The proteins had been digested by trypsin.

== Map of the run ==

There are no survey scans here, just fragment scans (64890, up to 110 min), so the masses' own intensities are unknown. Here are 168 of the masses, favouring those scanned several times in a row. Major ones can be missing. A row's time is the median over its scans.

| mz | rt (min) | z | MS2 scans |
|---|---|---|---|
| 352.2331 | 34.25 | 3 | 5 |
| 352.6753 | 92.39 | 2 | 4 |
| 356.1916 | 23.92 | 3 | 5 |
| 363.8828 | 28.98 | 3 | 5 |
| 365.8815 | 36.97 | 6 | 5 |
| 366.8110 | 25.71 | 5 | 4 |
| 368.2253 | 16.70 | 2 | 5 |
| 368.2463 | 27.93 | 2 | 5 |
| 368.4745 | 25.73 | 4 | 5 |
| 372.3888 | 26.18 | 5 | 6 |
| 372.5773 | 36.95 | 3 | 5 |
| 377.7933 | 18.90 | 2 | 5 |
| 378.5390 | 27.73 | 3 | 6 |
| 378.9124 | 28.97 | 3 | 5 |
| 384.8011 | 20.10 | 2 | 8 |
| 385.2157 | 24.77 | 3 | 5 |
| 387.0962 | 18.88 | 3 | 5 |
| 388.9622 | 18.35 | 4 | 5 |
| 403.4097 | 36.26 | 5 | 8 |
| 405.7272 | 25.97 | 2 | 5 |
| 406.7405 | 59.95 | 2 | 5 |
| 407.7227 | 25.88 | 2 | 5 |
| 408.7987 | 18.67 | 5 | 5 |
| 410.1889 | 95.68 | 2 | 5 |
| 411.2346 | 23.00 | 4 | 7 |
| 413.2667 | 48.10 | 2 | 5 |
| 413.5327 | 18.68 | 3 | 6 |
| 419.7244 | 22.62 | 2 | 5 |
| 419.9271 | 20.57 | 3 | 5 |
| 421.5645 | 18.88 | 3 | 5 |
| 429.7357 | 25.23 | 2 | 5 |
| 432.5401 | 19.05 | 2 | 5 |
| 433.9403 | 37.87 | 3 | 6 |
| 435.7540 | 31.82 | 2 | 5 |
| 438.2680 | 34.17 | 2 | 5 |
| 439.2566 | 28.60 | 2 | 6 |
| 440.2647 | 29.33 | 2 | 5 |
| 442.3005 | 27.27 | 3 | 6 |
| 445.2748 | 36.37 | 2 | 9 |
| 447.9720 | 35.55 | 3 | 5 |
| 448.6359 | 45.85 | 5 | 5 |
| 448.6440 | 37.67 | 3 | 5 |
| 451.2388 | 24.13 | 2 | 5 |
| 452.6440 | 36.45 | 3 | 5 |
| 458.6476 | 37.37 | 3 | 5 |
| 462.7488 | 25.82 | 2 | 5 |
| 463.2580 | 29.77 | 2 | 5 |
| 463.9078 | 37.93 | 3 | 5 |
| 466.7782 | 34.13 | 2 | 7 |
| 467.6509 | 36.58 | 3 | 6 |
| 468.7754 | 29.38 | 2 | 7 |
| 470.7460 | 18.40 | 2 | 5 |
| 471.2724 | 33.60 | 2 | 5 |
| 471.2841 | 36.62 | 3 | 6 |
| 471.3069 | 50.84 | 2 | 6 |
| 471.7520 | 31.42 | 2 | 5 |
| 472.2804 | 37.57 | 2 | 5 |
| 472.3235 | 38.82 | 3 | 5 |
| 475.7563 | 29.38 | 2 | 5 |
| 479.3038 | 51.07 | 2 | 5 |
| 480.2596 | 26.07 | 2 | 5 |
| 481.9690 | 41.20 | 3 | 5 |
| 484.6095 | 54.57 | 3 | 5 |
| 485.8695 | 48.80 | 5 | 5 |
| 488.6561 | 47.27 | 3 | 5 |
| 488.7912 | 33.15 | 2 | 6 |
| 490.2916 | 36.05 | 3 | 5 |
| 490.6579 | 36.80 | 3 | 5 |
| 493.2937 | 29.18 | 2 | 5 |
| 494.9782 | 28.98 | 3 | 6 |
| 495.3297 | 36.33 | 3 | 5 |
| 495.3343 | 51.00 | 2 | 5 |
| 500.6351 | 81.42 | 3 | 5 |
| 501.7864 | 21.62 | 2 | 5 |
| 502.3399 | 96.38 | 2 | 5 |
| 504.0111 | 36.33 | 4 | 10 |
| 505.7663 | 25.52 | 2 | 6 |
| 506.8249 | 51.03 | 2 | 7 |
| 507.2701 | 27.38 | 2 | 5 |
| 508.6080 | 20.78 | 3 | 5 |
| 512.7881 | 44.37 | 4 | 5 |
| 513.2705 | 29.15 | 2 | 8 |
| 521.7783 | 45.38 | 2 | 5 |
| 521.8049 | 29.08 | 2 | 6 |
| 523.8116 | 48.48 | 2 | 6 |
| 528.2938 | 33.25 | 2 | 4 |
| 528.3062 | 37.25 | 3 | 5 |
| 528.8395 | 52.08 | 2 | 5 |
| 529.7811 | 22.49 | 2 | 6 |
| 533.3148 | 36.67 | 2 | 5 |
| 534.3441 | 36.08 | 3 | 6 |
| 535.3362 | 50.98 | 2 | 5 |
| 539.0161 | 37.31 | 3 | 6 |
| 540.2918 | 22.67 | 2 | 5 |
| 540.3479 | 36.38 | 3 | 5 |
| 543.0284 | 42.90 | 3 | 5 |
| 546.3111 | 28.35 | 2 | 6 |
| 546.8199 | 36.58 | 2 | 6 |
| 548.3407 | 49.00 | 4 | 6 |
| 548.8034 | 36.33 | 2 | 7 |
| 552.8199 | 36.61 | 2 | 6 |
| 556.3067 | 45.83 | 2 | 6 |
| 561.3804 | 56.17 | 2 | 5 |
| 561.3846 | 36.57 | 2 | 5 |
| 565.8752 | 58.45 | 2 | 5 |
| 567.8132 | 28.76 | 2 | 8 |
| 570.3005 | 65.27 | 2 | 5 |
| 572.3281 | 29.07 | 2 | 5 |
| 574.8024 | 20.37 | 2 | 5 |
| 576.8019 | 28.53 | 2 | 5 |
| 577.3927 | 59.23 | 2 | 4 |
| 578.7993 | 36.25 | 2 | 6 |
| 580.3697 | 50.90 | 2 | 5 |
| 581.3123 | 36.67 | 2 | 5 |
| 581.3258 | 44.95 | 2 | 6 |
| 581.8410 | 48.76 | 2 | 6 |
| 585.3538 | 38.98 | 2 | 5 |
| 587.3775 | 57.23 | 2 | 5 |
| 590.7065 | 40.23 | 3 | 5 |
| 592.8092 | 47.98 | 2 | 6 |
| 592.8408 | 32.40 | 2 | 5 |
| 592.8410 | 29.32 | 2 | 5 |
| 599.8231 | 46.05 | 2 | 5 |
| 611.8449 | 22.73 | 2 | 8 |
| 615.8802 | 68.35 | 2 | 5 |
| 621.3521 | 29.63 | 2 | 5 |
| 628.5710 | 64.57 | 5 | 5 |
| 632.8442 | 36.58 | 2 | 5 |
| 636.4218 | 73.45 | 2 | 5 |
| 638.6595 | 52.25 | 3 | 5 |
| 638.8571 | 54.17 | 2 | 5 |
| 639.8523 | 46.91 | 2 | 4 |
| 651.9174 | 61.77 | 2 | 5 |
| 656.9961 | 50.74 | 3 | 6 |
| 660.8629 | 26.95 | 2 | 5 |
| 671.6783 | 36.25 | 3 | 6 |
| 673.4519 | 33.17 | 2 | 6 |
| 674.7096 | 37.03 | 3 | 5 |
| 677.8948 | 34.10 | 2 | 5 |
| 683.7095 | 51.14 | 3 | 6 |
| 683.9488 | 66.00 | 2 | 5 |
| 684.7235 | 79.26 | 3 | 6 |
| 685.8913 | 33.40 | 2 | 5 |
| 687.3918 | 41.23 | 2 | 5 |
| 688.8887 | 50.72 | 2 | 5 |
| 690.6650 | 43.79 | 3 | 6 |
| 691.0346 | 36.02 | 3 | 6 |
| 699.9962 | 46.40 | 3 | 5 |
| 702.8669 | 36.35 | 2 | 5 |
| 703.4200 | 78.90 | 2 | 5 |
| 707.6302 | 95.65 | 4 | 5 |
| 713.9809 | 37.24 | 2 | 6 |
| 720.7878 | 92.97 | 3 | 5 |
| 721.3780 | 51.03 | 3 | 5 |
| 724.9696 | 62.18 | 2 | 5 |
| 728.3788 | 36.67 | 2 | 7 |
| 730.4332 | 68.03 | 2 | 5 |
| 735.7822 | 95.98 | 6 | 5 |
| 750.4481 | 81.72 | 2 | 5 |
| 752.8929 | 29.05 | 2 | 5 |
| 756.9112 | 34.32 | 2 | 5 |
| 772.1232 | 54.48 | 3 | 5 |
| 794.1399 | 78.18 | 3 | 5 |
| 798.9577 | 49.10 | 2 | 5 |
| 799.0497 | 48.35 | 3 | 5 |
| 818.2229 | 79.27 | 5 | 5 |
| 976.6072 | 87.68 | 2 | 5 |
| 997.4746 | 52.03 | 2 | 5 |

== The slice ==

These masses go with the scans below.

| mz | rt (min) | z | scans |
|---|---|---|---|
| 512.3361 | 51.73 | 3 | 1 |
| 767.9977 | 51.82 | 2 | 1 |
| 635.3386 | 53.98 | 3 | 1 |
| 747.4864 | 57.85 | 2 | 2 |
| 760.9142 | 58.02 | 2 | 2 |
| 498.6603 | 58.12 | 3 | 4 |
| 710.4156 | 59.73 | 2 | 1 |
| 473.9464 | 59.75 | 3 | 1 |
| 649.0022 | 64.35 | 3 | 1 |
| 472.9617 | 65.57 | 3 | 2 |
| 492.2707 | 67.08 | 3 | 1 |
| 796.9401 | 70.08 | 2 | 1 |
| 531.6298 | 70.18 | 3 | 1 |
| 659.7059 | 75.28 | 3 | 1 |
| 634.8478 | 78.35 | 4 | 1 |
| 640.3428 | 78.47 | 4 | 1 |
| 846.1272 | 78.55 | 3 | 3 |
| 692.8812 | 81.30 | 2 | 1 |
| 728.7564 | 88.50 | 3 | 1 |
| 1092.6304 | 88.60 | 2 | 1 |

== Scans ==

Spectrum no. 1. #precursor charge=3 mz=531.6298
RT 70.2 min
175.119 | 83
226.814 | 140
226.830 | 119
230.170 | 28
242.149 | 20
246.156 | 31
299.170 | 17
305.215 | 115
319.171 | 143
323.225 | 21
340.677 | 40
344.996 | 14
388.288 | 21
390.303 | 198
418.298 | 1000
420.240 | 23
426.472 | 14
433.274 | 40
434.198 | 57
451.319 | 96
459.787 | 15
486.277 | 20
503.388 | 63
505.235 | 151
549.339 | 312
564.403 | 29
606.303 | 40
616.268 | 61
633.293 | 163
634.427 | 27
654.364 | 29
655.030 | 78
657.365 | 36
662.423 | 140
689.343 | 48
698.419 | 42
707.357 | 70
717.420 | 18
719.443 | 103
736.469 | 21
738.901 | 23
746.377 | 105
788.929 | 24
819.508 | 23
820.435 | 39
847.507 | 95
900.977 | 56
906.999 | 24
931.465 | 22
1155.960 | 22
Possible peptides: {"[TMTpro]-LMLGQLQADSGR": "confident, 99%"}
Fragment ions:
y1 +R 175.119
y3 +SG 319.171
y4 +D 434.198
y5 +A 505.235
y6 +Q 633.293
y7 +L 746.377
y9 +GQ 931.465
b1 +[TMTpro]-L 418.298
b2 +M 549.339
b3 +L 662.423
b4 +G 719.443
b5 +Q 847.507
y6-NH3 616.268
a1 390.303
a3 634.427
a5 819.508
internal-QL 242.149
internal-LGQ 299.170
whole tag 305.215

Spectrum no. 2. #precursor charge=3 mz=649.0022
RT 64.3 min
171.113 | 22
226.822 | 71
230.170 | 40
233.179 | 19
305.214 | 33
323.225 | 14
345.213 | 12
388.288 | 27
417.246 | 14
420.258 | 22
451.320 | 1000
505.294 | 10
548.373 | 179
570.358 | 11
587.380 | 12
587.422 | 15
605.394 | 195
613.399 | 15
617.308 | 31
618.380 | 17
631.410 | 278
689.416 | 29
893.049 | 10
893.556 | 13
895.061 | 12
Possible peptides: {"[TMTpro]-AELALTSEGDVESYR at M+1": "possible, 60%"}
Fragment ions:
b2 +[TMTpro]-AE 505.294
b3 +L 618.380
b4 +A 689.416
whole tag 305.214

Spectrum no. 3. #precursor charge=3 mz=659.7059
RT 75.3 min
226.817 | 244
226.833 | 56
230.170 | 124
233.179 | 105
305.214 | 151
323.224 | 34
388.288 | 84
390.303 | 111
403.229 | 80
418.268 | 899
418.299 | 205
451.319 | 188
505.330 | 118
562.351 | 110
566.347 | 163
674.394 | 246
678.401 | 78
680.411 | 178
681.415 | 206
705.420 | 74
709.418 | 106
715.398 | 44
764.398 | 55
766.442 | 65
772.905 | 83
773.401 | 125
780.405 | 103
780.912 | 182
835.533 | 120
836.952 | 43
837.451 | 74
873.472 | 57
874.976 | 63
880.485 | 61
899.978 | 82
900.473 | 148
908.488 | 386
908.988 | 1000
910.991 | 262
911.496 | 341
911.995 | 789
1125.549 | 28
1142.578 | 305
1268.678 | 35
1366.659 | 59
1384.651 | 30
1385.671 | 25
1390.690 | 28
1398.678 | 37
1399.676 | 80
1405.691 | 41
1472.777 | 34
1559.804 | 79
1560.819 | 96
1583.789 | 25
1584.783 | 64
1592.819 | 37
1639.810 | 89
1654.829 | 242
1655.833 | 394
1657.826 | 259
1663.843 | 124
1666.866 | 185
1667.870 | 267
Possible peptides: {"[TMTpro]-LSGFGNFDLRDK[TMTpro]": "confident, 99%"}
Fragment ions:
y1 +K[TMTpro] 451.319
y2 +D 566.347
y4 +LR 835.533
y4++ 418.268
y8 1268.678
y10 +GF 1472.777
y11 +S 1559.804
y11++ 780.405
b1 +[TMTpro]-L 418.299
b2 +S 505.330
b3 +G 562.351
b4 +F 709.418
b5 +G 766.442
b6 +N 880.485
b8 +FD 1142.578
y3-NH3 705.420
b8-NH3 1125.549
a1 390.303
whole tag 305.214
y11++ 13C 780.912
y11 13C 1560.819

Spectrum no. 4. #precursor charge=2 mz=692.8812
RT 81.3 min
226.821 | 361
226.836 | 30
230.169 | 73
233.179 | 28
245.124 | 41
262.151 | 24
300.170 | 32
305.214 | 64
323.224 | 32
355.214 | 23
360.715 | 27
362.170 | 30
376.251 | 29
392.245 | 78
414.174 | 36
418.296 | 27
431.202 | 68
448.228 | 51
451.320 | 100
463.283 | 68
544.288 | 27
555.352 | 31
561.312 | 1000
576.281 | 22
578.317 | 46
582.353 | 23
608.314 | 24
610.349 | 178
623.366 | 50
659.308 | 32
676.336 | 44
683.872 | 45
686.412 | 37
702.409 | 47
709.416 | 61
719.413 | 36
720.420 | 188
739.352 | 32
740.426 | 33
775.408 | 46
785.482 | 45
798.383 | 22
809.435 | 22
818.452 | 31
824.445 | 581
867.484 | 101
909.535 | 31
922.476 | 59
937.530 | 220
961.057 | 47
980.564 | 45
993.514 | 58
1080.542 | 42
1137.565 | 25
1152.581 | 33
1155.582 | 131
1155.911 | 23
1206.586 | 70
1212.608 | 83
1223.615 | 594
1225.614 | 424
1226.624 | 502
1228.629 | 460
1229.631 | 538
Possible peptides: {"[TMTpro]-SAFVDLWSR": "confident, 99%"}
Fragment ions:
y2 +SR 262.151
y3 +W 448.228
y4 +L 561.312
y5 +D 676.336
y6 +V 775.408
y7 +F 922.476
y8 +A 993.514
b1 +[TMTpro]-S 392.245
b2 +A 463.283
b3 +F 610.349
b4 +V 709.416
b5 +D 824.445
b6 +L 937.530
y2-NH3 245.124
y3-NH3 431.202
y4-NH3 544.288
y5-NH3 659.308
a3 582.353
a6 909.535
precursor-H2O++ 683.872
internal-FVD 362.170
whole tag 305.214
Further peaks fit a co-eluting peptide: [TMTpro]-SIGGTFIYTIPGDK[TMTpro] (3+), giving y1 451.320, y3 623.366, b5 720.420, b6 867.484, b7 980.564

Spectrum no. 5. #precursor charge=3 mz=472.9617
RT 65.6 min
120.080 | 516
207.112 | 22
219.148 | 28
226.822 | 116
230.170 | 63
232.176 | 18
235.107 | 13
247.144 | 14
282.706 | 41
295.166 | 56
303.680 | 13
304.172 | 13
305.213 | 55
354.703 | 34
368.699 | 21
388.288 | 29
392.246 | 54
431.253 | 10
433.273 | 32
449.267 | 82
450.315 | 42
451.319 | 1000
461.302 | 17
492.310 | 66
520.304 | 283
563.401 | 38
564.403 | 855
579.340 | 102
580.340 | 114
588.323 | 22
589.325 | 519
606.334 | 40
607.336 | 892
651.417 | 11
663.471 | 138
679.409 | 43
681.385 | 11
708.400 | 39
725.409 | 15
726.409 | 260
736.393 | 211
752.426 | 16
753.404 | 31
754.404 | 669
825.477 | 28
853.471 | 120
Possible peptides: {"[TMTpro]-SGASFVLK[TMTpro]": "confident, 99%"}
Fragment ions:
y1 +K[TMTpro] 451.319
y2 +L 564.403
y2++ 282.706
y3 +V 663.471
b1 +[TMTpro]-S 392.246
b2 +G 449.267
b3 +A 520.304
b4 +S 607.336
b5 +F 754.404
b6 +V 853.471
b2-H2O 431.253
b4-H2O 589.325
b5-H2O 736.393
a3 492.310
a4 579.340
a5 726.409
a6 825.477
internal-SF-CO 207.112
internal-FV-CO 219.148
internal-SF 235.107
internal-FV 247.144
imm F 120.080
whole tag 305.213

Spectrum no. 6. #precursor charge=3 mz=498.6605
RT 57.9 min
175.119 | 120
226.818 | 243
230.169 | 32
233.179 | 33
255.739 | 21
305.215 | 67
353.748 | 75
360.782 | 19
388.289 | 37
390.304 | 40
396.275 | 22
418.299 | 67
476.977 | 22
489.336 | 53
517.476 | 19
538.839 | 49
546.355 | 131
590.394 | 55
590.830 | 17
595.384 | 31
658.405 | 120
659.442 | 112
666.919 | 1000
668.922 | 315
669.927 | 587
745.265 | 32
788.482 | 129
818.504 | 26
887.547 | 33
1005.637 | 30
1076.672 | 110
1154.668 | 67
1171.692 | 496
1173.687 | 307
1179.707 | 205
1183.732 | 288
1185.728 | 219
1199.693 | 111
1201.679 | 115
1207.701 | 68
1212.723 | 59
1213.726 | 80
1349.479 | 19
Possible peptides: {"[TMTpro]-IAGLEVK[TMTpro]R": "confident, 99%"}
Fragment ions:
y1 +R 175.119
y3++ +VK[TMTpro] 353.748
y6 +GLE 1005.637
y7 +A 1076.672
y7++ 538.839
b1 +[TMTpro]-I 418.299
b2 +A 489.336
b3 +G 546.355
b4 +L 659.442
b5 +E 788.482
b6 +V 887.547
y2-NH3 590.394
y4-NH3 818.504
a1 390.304
whole tag 305.215

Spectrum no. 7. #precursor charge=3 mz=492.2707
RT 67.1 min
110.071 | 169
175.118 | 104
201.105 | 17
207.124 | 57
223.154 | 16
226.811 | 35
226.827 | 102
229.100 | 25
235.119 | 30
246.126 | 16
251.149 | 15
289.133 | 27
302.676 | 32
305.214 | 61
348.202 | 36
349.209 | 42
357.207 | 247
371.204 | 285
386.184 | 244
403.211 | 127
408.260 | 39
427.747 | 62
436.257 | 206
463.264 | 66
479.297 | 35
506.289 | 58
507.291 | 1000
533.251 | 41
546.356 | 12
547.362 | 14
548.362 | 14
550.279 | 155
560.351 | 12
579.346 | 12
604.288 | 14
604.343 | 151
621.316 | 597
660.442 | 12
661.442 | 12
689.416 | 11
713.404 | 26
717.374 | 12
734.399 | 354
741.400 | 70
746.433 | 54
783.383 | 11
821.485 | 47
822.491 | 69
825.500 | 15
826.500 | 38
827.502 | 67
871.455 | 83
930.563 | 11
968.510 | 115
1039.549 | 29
Possible peptides: {"[TMTpro]-MAPHIAFPMR": "confident, 99%"}
Fragment ions:
y1 +R 175.118
y3 +PM 403.211
y4 +F 550.279
y5 +A 621.316
y6 +I 734.399
y7 +H 871.455
y8 +P 968.510
y9 +A 1039.549
b1 +[TMTpro]-M 436.257
b2 +A 507.291
b3 +P 604.343
b4 +H 741.400
b4++ 371.204
b5++ +I 427.747
b6++ +A 463.264
y2-NH3 289.133
y3-NH3 386.184
y4-NH3 533.251
y5-NH3 604.288
y6-NH3 717.374
a1 408.260
a2 479.297
a4 713.404
internal-PM-CO 201.105
internal-PH-CO 207.124
internal-HI-CO 223.154
internal-PM 229.100
internal-PH 235.119
internal-HI 251.149
internal-PHI 348.202
imm H 110.071
whole tag 305.214

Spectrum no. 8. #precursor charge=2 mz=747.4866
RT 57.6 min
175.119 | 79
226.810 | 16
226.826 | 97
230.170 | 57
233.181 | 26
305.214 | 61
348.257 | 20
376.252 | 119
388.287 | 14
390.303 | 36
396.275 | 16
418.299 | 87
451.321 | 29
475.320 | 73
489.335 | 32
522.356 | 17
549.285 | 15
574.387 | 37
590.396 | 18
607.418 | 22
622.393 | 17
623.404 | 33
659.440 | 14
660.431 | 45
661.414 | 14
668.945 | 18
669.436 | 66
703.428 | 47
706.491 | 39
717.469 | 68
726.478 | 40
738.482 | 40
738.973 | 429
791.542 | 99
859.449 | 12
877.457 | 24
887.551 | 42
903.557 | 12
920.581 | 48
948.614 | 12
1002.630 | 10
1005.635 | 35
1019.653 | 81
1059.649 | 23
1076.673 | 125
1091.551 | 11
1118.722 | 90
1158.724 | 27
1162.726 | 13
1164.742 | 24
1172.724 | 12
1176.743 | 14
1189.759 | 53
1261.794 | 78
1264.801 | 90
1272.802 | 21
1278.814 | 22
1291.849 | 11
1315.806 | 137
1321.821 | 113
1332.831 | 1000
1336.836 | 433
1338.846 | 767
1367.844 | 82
Same neutral mass as scan 6, at another charge and at about the same time. Recurring here: that scan's b1, b2, b4, b6, y1, y6 and y7.
Possible peptides: {"[TMTpro]-IAGLEVK[TMTpro]R": "probable, 95%"}
Fragment ions:
y1 +R 175.119
y2 +K[TMTpro] 607.418
y3 +V 706.491
y5 +LE 948.614
y6 +G 1005.635
y7 +A 1076.673
b1 +[TMTpro]-I 418.299
b2 +A 489.335
b4 +GL 659.440
b6 +EV 887.551
b7++ +K[TMTpro] 660.431
y2-NH3 590.396
y7-NH3 1059.649
a1 390.303
precursor-H2O++ 738.482
precursor-NH3++ 738.973
whole tag 305.214
Further peaks fit a co-eluting peptide: [TMTpro]-AVVEALK[TMTpro]R (2+), giving b2 475.320, b3 574.387, b4 703.428, y4 791.542, y5 920.581, y6 1019.653, y7 1118.722

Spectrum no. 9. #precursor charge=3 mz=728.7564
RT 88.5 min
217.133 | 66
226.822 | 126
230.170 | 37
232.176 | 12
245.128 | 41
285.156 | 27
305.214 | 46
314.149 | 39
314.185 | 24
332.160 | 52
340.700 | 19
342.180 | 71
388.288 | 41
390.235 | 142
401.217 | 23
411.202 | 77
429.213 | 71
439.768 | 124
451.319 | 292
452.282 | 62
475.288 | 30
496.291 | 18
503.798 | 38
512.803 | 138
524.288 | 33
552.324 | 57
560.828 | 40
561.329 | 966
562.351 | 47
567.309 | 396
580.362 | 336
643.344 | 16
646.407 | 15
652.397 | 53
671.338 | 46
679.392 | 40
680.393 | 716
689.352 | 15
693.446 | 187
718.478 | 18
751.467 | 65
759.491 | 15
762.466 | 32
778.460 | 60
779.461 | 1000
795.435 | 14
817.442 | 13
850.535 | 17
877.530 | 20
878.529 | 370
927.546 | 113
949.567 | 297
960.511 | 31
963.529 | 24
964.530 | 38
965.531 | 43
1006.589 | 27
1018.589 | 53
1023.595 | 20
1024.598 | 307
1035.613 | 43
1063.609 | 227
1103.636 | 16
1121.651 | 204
Possible peptides: {"[TMTpro]-FDIVVANPPFSLEK[TMTpro]": "confident, 99%"}
Fragment ions:
y1 +K[TMTpro] 451.319
y2 +E 580.362
y3 +L 693.446
y5 +FS 927.546
y6 +P 1024.598
y6++ 512.803
y7 +P 1121.651
y7++ 561.329
b1 +[TMTpro]-F 452.282
b2 +D 567.309
b3 +I 680.393
b4 +V 779.461
b5 +V 878.529
b6 +A 949.567
b7 +N 1063.609
y2-H2O 562.351
y4-H2O 762.466
y6-H2O 1006.589
y6-H2O++ 503.798
y7-H2O 1103.636
y7-H2O++ 552.324
a3 652.397
a4 751.467
a5 850.535
a7 1035.613
internal-PF-CO 217.133
internal-PF 245.128
internal-VAN 285.156
internal-PFS-H2O 314.149
internal-PFS 332.160
internal-PPF 342.180
internal-PPFS 429.213
internal-PPFSLE 671.338
whole tag 305.214

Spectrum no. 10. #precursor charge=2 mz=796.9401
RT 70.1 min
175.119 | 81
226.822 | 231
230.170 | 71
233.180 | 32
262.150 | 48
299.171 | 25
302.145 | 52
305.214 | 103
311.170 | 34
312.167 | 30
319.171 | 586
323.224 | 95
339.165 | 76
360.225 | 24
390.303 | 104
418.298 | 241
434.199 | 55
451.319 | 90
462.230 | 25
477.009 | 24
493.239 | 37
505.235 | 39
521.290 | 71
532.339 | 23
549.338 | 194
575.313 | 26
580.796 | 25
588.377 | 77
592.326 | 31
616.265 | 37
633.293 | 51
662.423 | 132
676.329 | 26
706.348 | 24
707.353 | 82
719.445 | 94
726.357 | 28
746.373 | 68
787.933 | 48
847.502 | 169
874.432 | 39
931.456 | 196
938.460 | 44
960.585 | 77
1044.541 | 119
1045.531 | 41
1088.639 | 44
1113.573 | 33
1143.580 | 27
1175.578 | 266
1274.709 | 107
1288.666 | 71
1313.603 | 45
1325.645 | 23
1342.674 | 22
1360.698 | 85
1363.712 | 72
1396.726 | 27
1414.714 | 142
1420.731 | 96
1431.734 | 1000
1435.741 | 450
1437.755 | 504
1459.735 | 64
Same neutral mass as scan 1, at another charge and at about the same time. Recurring here: scan 1's b5, y1, y3, y4, y5, y6, y7 and y9.
Possible peptides: {"[TMTpro]-LMLGQLQADSGR": "confident, 99%"}
Fragment ions:
y1 +R 175.119
y3 +SG 319.171
y4 +D 434.199
y5 +A 505.235
y6 +Q 633.293
y7 +L 746.373
y8 +Q 874.432
y9 +G 931.456
y10 +L 1044.541
y11 +M 1175.578
b1 +[TMTpro]-L 418.298
b2 +M 549.338
b3 +L 662.423
b4 +G 719.445
b5 +Q 847.502
b6 +L 960.585
b7 +Q 1088.639
b9 +AD 1274.709
y3-NH3 302.145
y6-NH3 616.265
a1 390.303
precursor-H2O++ 787.933
internal-LGQ 299.171
whole tag 305.214

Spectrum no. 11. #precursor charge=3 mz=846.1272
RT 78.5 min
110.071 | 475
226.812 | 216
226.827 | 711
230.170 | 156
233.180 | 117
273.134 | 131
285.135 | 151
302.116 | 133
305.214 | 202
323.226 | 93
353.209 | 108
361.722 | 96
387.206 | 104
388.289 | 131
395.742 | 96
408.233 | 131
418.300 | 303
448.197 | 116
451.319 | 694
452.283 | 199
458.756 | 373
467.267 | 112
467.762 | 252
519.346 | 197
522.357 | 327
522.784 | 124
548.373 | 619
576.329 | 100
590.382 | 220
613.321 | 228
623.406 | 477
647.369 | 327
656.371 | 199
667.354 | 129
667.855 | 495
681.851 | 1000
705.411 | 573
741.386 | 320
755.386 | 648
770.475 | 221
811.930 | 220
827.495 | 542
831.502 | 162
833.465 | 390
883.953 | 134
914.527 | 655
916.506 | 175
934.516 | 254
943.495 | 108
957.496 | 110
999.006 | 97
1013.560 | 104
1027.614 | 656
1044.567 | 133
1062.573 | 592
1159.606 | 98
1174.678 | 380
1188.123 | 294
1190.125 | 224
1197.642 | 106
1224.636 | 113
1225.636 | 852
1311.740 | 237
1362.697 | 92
Possible peptides: {"[TMTpro]-LTADQTQYHFLSGFTAK[TMTpro]": "confident, 99%"}
Fragment ions:
y1 +K[TMTpro] 451.319
y2 +A 522.357
y3 +T 623.406
y4 +F 770.475
y5 +G 827.495
y6 +S 914.527
y7 +L 1027.614
y8 +F 1174.678
y9 +H 1311.740
y9++ 656.371
b1 +[TMTpro]-L 418.300
b2 +T 519.346
b3 +A 590.382
b4 +D 705.411
b5 +Q 833.465
b6 +T 934.516
b7 +Q 1062.573
b8 +Y 1225.636
b9 +H 1362.697
b9++ 681.851
b10++ +F 755.386
b11++ +L 811.930
b13++ +SG 883.953
b14++ +F 957.496
y9-H2O++ 647.369
b6-H2O 916.506
b7-H2O 1044.567
b15-H2O++ 999.006
a8 1197.642
internal-HF 285.135
internal-YHF 448.197
imm H 110.071
whole tag 305.214

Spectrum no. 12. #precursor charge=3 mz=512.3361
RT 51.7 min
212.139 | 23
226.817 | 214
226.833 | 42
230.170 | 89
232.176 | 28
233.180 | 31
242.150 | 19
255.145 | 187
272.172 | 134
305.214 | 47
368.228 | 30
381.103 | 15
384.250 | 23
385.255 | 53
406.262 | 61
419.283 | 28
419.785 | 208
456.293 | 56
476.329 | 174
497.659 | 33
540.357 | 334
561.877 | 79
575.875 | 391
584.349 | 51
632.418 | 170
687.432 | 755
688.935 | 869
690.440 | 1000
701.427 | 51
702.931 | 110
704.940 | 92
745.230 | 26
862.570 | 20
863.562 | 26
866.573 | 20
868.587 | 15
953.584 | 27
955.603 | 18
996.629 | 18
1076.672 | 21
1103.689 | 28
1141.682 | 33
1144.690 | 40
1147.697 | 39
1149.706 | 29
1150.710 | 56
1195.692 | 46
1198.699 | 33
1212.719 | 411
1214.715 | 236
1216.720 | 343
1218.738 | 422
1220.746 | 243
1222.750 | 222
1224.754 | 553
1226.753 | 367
Possible peptides: {"[TMTpro]-TK[TMTpro]LQALPR": "confident, 99%"}
Fragment ions:
y2 +PR 272.172
y3 +L 385.255
y4 +A 456.293
y5 +Q 584.349
b1 +[TMTpro]-T 406.262
b2++ +K[TMTpro] 419.785
b3++ +L 476.329
b4++ +Q 540.357
b5++ +A 575.875
b6++ +L 632.418
y2-NH3 255.145
y3-NH3 368.228
whole tag 305.214

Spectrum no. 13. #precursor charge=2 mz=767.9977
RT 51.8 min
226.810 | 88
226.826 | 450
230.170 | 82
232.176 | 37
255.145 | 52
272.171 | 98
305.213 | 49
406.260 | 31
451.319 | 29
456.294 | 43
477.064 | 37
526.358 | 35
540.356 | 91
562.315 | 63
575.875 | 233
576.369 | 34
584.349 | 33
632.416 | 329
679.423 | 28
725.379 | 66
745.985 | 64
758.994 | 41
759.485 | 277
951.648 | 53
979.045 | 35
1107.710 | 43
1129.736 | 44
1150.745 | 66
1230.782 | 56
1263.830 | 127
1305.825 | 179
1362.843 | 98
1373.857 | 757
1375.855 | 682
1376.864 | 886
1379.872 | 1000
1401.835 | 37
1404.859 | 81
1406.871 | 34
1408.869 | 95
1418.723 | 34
The same neutral mass as scan 12, at another charge and at about the same time. Recurring here: that scan's b1, b4++, b5++, b6++, y2, y4 and y5.
Possible peptides: {"[TMTpro]-TK[TMTpro]LQALPR": "confident, 99%"}
Fragment ions:
y2 +PR 272.171
y4 +AL 456.294
y5 +Q 584.349
y7 +K[TMTpro]L 1129.736
b1 +[TMTpro]-T 406.260
b3 +K[TMTpro]L 951.648
b4++ +Q 540.356
b5 +A 1150.745
b5++ 575.875
b6 +L 1263.830
b6++ 632.416
y2-NH3 255.145
precursor-H2O++ 758.994
precursor-NH3++ 759.485
whole tag 305.213

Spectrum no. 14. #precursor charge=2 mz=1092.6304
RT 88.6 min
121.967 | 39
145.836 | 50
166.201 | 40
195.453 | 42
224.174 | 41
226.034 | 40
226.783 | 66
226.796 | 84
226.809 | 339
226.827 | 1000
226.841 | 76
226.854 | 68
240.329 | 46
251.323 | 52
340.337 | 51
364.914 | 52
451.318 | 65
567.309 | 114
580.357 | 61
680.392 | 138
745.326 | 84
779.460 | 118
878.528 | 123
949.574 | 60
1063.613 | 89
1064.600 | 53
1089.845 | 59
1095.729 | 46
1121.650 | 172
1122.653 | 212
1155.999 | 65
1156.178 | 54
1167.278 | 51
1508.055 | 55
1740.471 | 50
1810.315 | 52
The same neutral mass as scan 9, at another charge and at about the same time. Recurring here: that scan's b3, b4, b5, b6, b7, y1, y2 and y7.
Possible peptides: {"[TMTpro]-FDIVVANPPFSLEK[TMTpro]": "confident, 99%"}
Fragment ions:
y1 +K[TMTpro] 451.318
y2 +E 580.357
y7 1121.650
b2 +[TMTpro]-FD 567.309
b3 +I 680.392
b4 +V 779.460
b5 +V 878.528
b6 +A 949.574
b7 +N 1063.613
y7 13C 1122.653

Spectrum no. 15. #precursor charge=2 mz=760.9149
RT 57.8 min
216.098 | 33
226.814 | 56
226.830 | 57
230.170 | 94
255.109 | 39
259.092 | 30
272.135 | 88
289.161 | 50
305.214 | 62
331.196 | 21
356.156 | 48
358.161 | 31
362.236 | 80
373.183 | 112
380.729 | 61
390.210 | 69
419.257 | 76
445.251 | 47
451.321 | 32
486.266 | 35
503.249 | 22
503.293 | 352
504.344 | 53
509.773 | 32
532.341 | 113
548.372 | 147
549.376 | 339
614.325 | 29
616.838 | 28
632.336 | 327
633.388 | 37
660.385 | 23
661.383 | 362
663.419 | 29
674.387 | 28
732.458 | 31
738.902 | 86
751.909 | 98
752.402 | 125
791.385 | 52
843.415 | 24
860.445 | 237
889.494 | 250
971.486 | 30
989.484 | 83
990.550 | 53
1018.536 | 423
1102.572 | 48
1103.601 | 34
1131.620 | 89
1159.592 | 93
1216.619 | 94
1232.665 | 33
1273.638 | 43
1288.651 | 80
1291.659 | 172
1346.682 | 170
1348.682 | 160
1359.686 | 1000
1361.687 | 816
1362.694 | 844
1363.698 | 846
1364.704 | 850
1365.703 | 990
Possible peptides: {"[TMTpro]-GGLEVEEITNR": "confident, 99%"}
Fragment ions:
y2 +NR 289.161
y3 +T 390.210
y4 +I 503.293
y5 +E 632.336
y7 +VE 860.445
y8 +E 989.484
y9 +L 1102.572
y10 +G 1159.592
b1 +[TMTpro]-G 362.236
b2 +G 419.257
b3 +L 532.341
b4 +E 661.383
b6 +VE 889.494
b7 +E 1018.536
b8 +I 1131.620
b9 +T 1232.665
y2-NH3 272.135
y3-NH3 373.183
y4-NH3 486.266
y5-H2O 614.325
y7-NH3 843.415
y8-H2O 971.486
a3 504.344
a4 633.388
precursor-H2O++ 751.909
precursor-NH3++ 752.402
internal-EVE 358.161
whole tag 305.214

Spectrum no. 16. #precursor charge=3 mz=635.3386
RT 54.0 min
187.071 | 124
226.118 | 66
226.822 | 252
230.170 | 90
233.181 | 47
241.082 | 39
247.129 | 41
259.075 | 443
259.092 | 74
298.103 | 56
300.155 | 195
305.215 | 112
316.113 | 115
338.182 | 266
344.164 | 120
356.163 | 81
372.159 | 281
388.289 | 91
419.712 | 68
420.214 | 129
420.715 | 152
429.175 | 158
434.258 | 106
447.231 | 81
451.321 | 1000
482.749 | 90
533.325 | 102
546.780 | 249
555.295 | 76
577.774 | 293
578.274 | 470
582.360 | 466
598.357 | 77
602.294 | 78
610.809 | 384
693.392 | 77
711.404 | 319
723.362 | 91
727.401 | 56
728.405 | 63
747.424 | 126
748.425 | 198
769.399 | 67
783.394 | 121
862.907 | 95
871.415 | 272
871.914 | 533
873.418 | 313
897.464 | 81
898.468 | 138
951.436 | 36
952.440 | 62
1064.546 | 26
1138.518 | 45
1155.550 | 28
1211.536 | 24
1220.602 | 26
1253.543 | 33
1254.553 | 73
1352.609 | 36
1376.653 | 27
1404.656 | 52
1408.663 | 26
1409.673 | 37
Possible peptides: {"[TMTpro]-EHNHAAQQPQVLDI": "likely, 65%"}
Fragment ions:
y2 +DI 247.129
b1 +[TMTpro]-E 434.258
b5++ 447.231
b6++ +A 482.749
b7++ +Q 546.780
b8 +Q 1220.602
b8++ 610.809
b10++ +PQ 723.362
b8-NH3++ 602.294
whole tag 305.215

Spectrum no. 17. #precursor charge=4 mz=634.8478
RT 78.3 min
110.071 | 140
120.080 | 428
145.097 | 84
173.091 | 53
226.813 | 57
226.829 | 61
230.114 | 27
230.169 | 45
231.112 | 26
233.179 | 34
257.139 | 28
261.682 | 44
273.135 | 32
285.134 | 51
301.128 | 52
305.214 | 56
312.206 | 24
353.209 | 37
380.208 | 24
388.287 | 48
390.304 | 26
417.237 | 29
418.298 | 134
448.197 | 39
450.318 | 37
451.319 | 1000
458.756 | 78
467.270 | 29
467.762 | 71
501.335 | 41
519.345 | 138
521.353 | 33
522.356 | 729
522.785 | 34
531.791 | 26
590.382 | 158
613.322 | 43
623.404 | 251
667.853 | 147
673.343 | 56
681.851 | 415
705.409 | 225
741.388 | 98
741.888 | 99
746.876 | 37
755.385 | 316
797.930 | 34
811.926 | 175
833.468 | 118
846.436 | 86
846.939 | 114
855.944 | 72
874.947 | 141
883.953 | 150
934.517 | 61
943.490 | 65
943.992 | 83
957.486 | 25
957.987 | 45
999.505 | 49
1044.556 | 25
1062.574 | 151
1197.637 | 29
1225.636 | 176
Same neutral mass as scan 11, at another charge and at about the same time. The peaks in common include that scan's b9++, b10++, b11++, b13++, b14++, y1, y2 and y3.
Possible peptides: {"[TMTpro]-LTADQTQYHFLSGFTAK[TMTpro]": "confident, 99%"}
Fragment ions:
y1 +K[TMTpro] 451.319
y2 +A 522.356
y2++ 261.682
y3 +T 623.404
y3++ 312.206
y15+++ 673.343
b1 +[TMTpro]-L 418.298
b2 +T 519.345
b3 +A 590.382
b4 +D 705.409
b5 +Q 833.468
b6 +T 934.517
b7 +Q 1062.574
b8 +Y 1225.636
b9++ +H 681.851
b10++ +F 755.385
b11++ +L 811.926
b13++ +SG 883.953
b14++ +F 957.486
b2-H2O 501.335
b7-H2O 1044.556
b10-NH3++ 746.876
b12-H2O++ 846.436
b13-H2O++ 874.947
b15-NH3++ 999.505
a1 390.304
a8 1197.637
internal-TA-CO 145.097
internal-TA 173.091
internal-QT 230.114
internal-HF-CO 257.139
internal-YH-CO 273.135
internal-HF 285.134
internal-YH 301.128
internal-YHF 448.197
imm H 110.071
imm F 120.080
whole tag 305.214
b12-H2O++ 13C 846.939
b14++ 13C 957.987

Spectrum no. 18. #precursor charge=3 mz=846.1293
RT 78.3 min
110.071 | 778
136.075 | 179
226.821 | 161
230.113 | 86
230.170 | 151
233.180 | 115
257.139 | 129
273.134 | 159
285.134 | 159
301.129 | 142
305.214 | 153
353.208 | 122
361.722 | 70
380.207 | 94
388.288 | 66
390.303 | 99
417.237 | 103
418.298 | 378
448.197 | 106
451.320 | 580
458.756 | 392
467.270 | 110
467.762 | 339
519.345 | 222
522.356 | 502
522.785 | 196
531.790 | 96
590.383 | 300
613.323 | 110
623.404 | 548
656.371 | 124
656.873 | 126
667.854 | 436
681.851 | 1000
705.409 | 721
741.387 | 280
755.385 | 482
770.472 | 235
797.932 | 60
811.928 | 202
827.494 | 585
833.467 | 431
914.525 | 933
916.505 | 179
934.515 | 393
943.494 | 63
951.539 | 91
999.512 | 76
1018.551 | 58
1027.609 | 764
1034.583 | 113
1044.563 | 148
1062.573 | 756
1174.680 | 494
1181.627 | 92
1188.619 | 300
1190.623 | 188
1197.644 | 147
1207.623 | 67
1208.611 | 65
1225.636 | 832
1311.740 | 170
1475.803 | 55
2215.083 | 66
Same neutral mass as scan 17, at another charge and at about the same time. Shared peaks include that scan's b7, b8, b9++, b10++, b11++, y1, y2 and y3.
Possible peptides: {"[TMTpro]-LTADQTQYHFLSGFTAK[TMTpro]": "confident, 99%"}
Fragment ions:
y1 +K[TMTpro] 451.320
y2 +A 522.356
y3 +T 623.404
y4 +F 770.472
y5 +G 827.494
y6 +S 914.525
y7 +L 1027.609
y8 +F 1174.680
y9 +H 1311.740
y9++ 656.371
b1 +[TMTpro]-L 418.298
b2 +T 519.345
b3 +A 590.383
b4 +D 705.409
b5 +Q 833.467
b6 +T 934.515
b7 +Q 1062.573
b8 +Y 1225.636
b9++ +H 681.851
b10++ +F 755.385
b11++ +L 811.928
b6-H2O 916.505
b7-H2O 1044.563
b8-H2O 1207.623
b8-NH3 1208.611
a1 390.303
a7 1034.583
a8 1197.644
internal-QT 230.113
internal-HF-CO 257.139
internal-YH-CO 273.134
internal-HF 285.134
internal-YH 301.129
internal-YHF 448.197
imm H 110.071
imm Y 136.075
whole tag 305.214
y9++ 13C 656.873

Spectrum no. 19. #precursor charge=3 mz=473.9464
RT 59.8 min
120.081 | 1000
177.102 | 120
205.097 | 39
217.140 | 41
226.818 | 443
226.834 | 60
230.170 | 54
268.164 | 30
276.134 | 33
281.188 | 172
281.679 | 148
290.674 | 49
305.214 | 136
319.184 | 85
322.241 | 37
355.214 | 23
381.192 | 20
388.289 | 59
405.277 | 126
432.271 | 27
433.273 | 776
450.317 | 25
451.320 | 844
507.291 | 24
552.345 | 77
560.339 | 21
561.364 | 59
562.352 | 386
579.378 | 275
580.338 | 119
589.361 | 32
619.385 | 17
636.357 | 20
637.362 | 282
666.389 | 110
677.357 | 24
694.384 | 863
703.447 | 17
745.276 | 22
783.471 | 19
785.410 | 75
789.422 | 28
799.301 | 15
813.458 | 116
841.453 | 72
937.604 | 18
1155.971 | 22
Possible peptides: {"[TMTpro]-QFGGFQK[TMTpro]": "confident, 99%"}
Fragment ions:
y1 +K[TMTpro] 451.320
y2 +Q 579.378
y4 +GF 783.471
b1 +[TMTpro]-Q 433.273
b2 +F 580.338
b3 +G 637.362
b4 +G 694.384
b5 +F 841.453
y2-H2O 561.364
y2-NH3 562.352
y2-NH3++ 281.679
y3-NH3++ 355.214
b4-NH3 677.357
a1 405.277
a2 552.345
a4 666.389
a5 813.458
internal-FG-CO 177.102
internal-FG 205.097
internal-FQ 276.134
imm F 120.081
whole tag 305.214

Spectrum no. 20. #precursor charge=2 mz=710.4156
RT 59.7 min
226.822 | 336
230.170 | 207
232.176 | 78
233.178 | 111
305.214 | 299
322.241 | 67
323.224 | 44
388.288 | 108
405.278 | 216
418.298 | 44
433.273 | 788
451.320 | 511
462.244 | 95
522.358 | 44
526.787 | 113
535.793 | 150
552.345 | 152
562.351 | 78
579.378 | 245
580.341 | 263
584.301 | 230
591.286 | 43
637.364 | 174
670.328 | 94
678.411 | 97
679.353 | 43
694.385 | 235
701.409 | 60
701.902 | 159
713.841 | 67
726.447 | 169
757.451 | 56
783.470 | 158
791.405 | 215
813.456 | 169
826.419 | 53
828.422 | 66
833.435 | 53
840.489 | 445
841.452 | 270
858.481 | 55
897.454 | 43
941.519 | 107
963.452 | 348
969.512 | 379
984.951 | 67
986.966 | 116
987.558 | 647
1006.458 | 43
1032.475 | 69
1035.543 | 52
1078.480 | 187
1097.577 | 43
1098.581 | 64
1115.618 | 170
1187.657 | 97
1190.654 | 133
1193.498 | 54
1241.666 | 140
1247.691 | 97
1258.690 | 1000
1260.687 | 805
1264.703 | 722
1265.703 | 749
Same neutral mass as scan 19, in a different charge state and at about the same time. Recurring here: that scan's b1, b2, b3, b4, b5, y1, y2 and y4.
Possible peptides: {"[TMTpro]-QFGGFQK[TMTpro]": "confident, 99%"}
Fragment ions:
y1 +K[TMTpro] 451.320
y2 +Q 579.378
y3 +F 726.447
y4 +G 783.470
y5 +G 840.489
y6 +F 987.558
b1 +[TMTpro]-Q 433.273
b2 +F 580.341
b3 +G 637.364
b4 +G 694.385
b5 +F 841.452
b6 +Q 969.512
y2-NH3 562.351
a1 405.278
a2 552.345
a5 813.456
a6 941.519
precursor-H2O++ 701.409
precursor-NH3++ 701.902
whole tag 305.214

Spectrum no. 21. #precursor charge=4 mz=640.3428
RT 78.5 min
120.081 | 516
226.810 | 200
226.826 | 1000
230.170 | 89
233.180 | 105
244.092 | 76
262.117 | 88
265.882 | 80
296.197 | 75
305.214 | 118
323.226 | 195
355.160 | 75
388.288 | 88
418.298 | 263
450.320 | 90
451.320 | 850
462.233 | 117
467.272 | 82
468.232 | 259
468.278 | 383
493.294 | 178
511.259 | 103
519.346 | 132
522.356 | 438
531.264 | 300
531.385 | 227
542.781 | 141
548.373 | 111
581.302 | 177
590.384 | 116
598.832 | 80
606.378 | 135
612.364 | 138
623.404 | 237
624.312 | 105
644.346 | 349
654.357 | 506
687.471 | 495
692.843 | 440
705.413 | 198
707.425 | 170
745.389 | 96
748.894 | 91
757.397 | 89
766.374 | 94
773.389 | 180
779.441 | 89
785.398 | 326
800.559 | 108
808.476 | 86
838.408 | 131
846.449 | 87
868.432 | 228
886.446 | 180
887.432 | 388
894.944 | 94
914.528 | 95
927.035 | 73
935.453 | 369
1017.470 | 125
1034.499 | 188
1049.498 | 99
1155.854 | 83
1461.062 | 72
Possible peptides: unidentified

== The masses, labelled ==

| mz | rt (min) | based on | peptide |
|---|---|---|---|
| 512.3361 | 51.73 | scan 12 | [TMTpro]-TK[TMTpro]LQALPR |
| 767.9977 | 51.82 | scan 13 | [TMTpro]-TK[TMTpro]LQALPR |
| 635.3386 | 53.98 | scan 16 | [TMTpro]-EHNHAAQQPQVLDI (uncertain) |
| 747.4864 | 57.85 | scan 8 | [TMTpro]-IAGLEVK[TMTpro]R |
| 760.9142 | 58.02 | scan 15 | [TMTpro]-GGLEVEEITNR |
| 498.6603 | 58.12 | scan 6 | [TMTpro]-IAGLEVK[TMTpro]R |
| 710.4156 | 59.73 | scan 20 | [TMTpro]-QFGGFQK[TMTpro] |
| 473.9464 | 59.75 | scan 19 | [TMTpro]-QFGGFQK[TMTpro] |
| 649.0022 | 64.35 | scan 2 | [TMTpro]-AELALTSEGDVESYR at M+1 (uncertain) |
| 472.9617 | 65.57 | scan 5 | [TMTpro]-SGASFVLK[TMTpro] |
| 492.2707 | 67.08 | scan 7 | [TMTpro]-MAPHIAFPMR |
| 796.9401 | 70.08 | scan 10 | [TMTpro]-LMLGQLQADSGR |
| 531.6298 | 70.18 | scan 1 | [TMTpro]-LMLGQLQADSGR |
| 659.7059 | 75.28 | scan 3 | [TMTpro]-LSGFGNFDLRDK[TMTpro] |
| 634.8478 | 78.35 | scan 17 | [TMTpro]-LTADQTQYHFLSGFTAK[TMTpro] |
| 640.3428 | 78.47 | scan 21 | unknown |
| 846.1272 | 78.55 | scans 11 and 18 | [TMTpro]-LTADQTQYHFLSGFTAK[TMTpro] |
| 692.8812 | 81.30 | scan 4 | [TMTpro]-SAFVDLWSR |
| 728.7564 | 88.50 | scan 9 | [TMTpro]-FDIVVANPPFSLEK[TMTpro] |
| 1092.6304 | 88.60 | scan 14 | [TMTpro]-FDIVVANPPFSLEK[TMTpro] |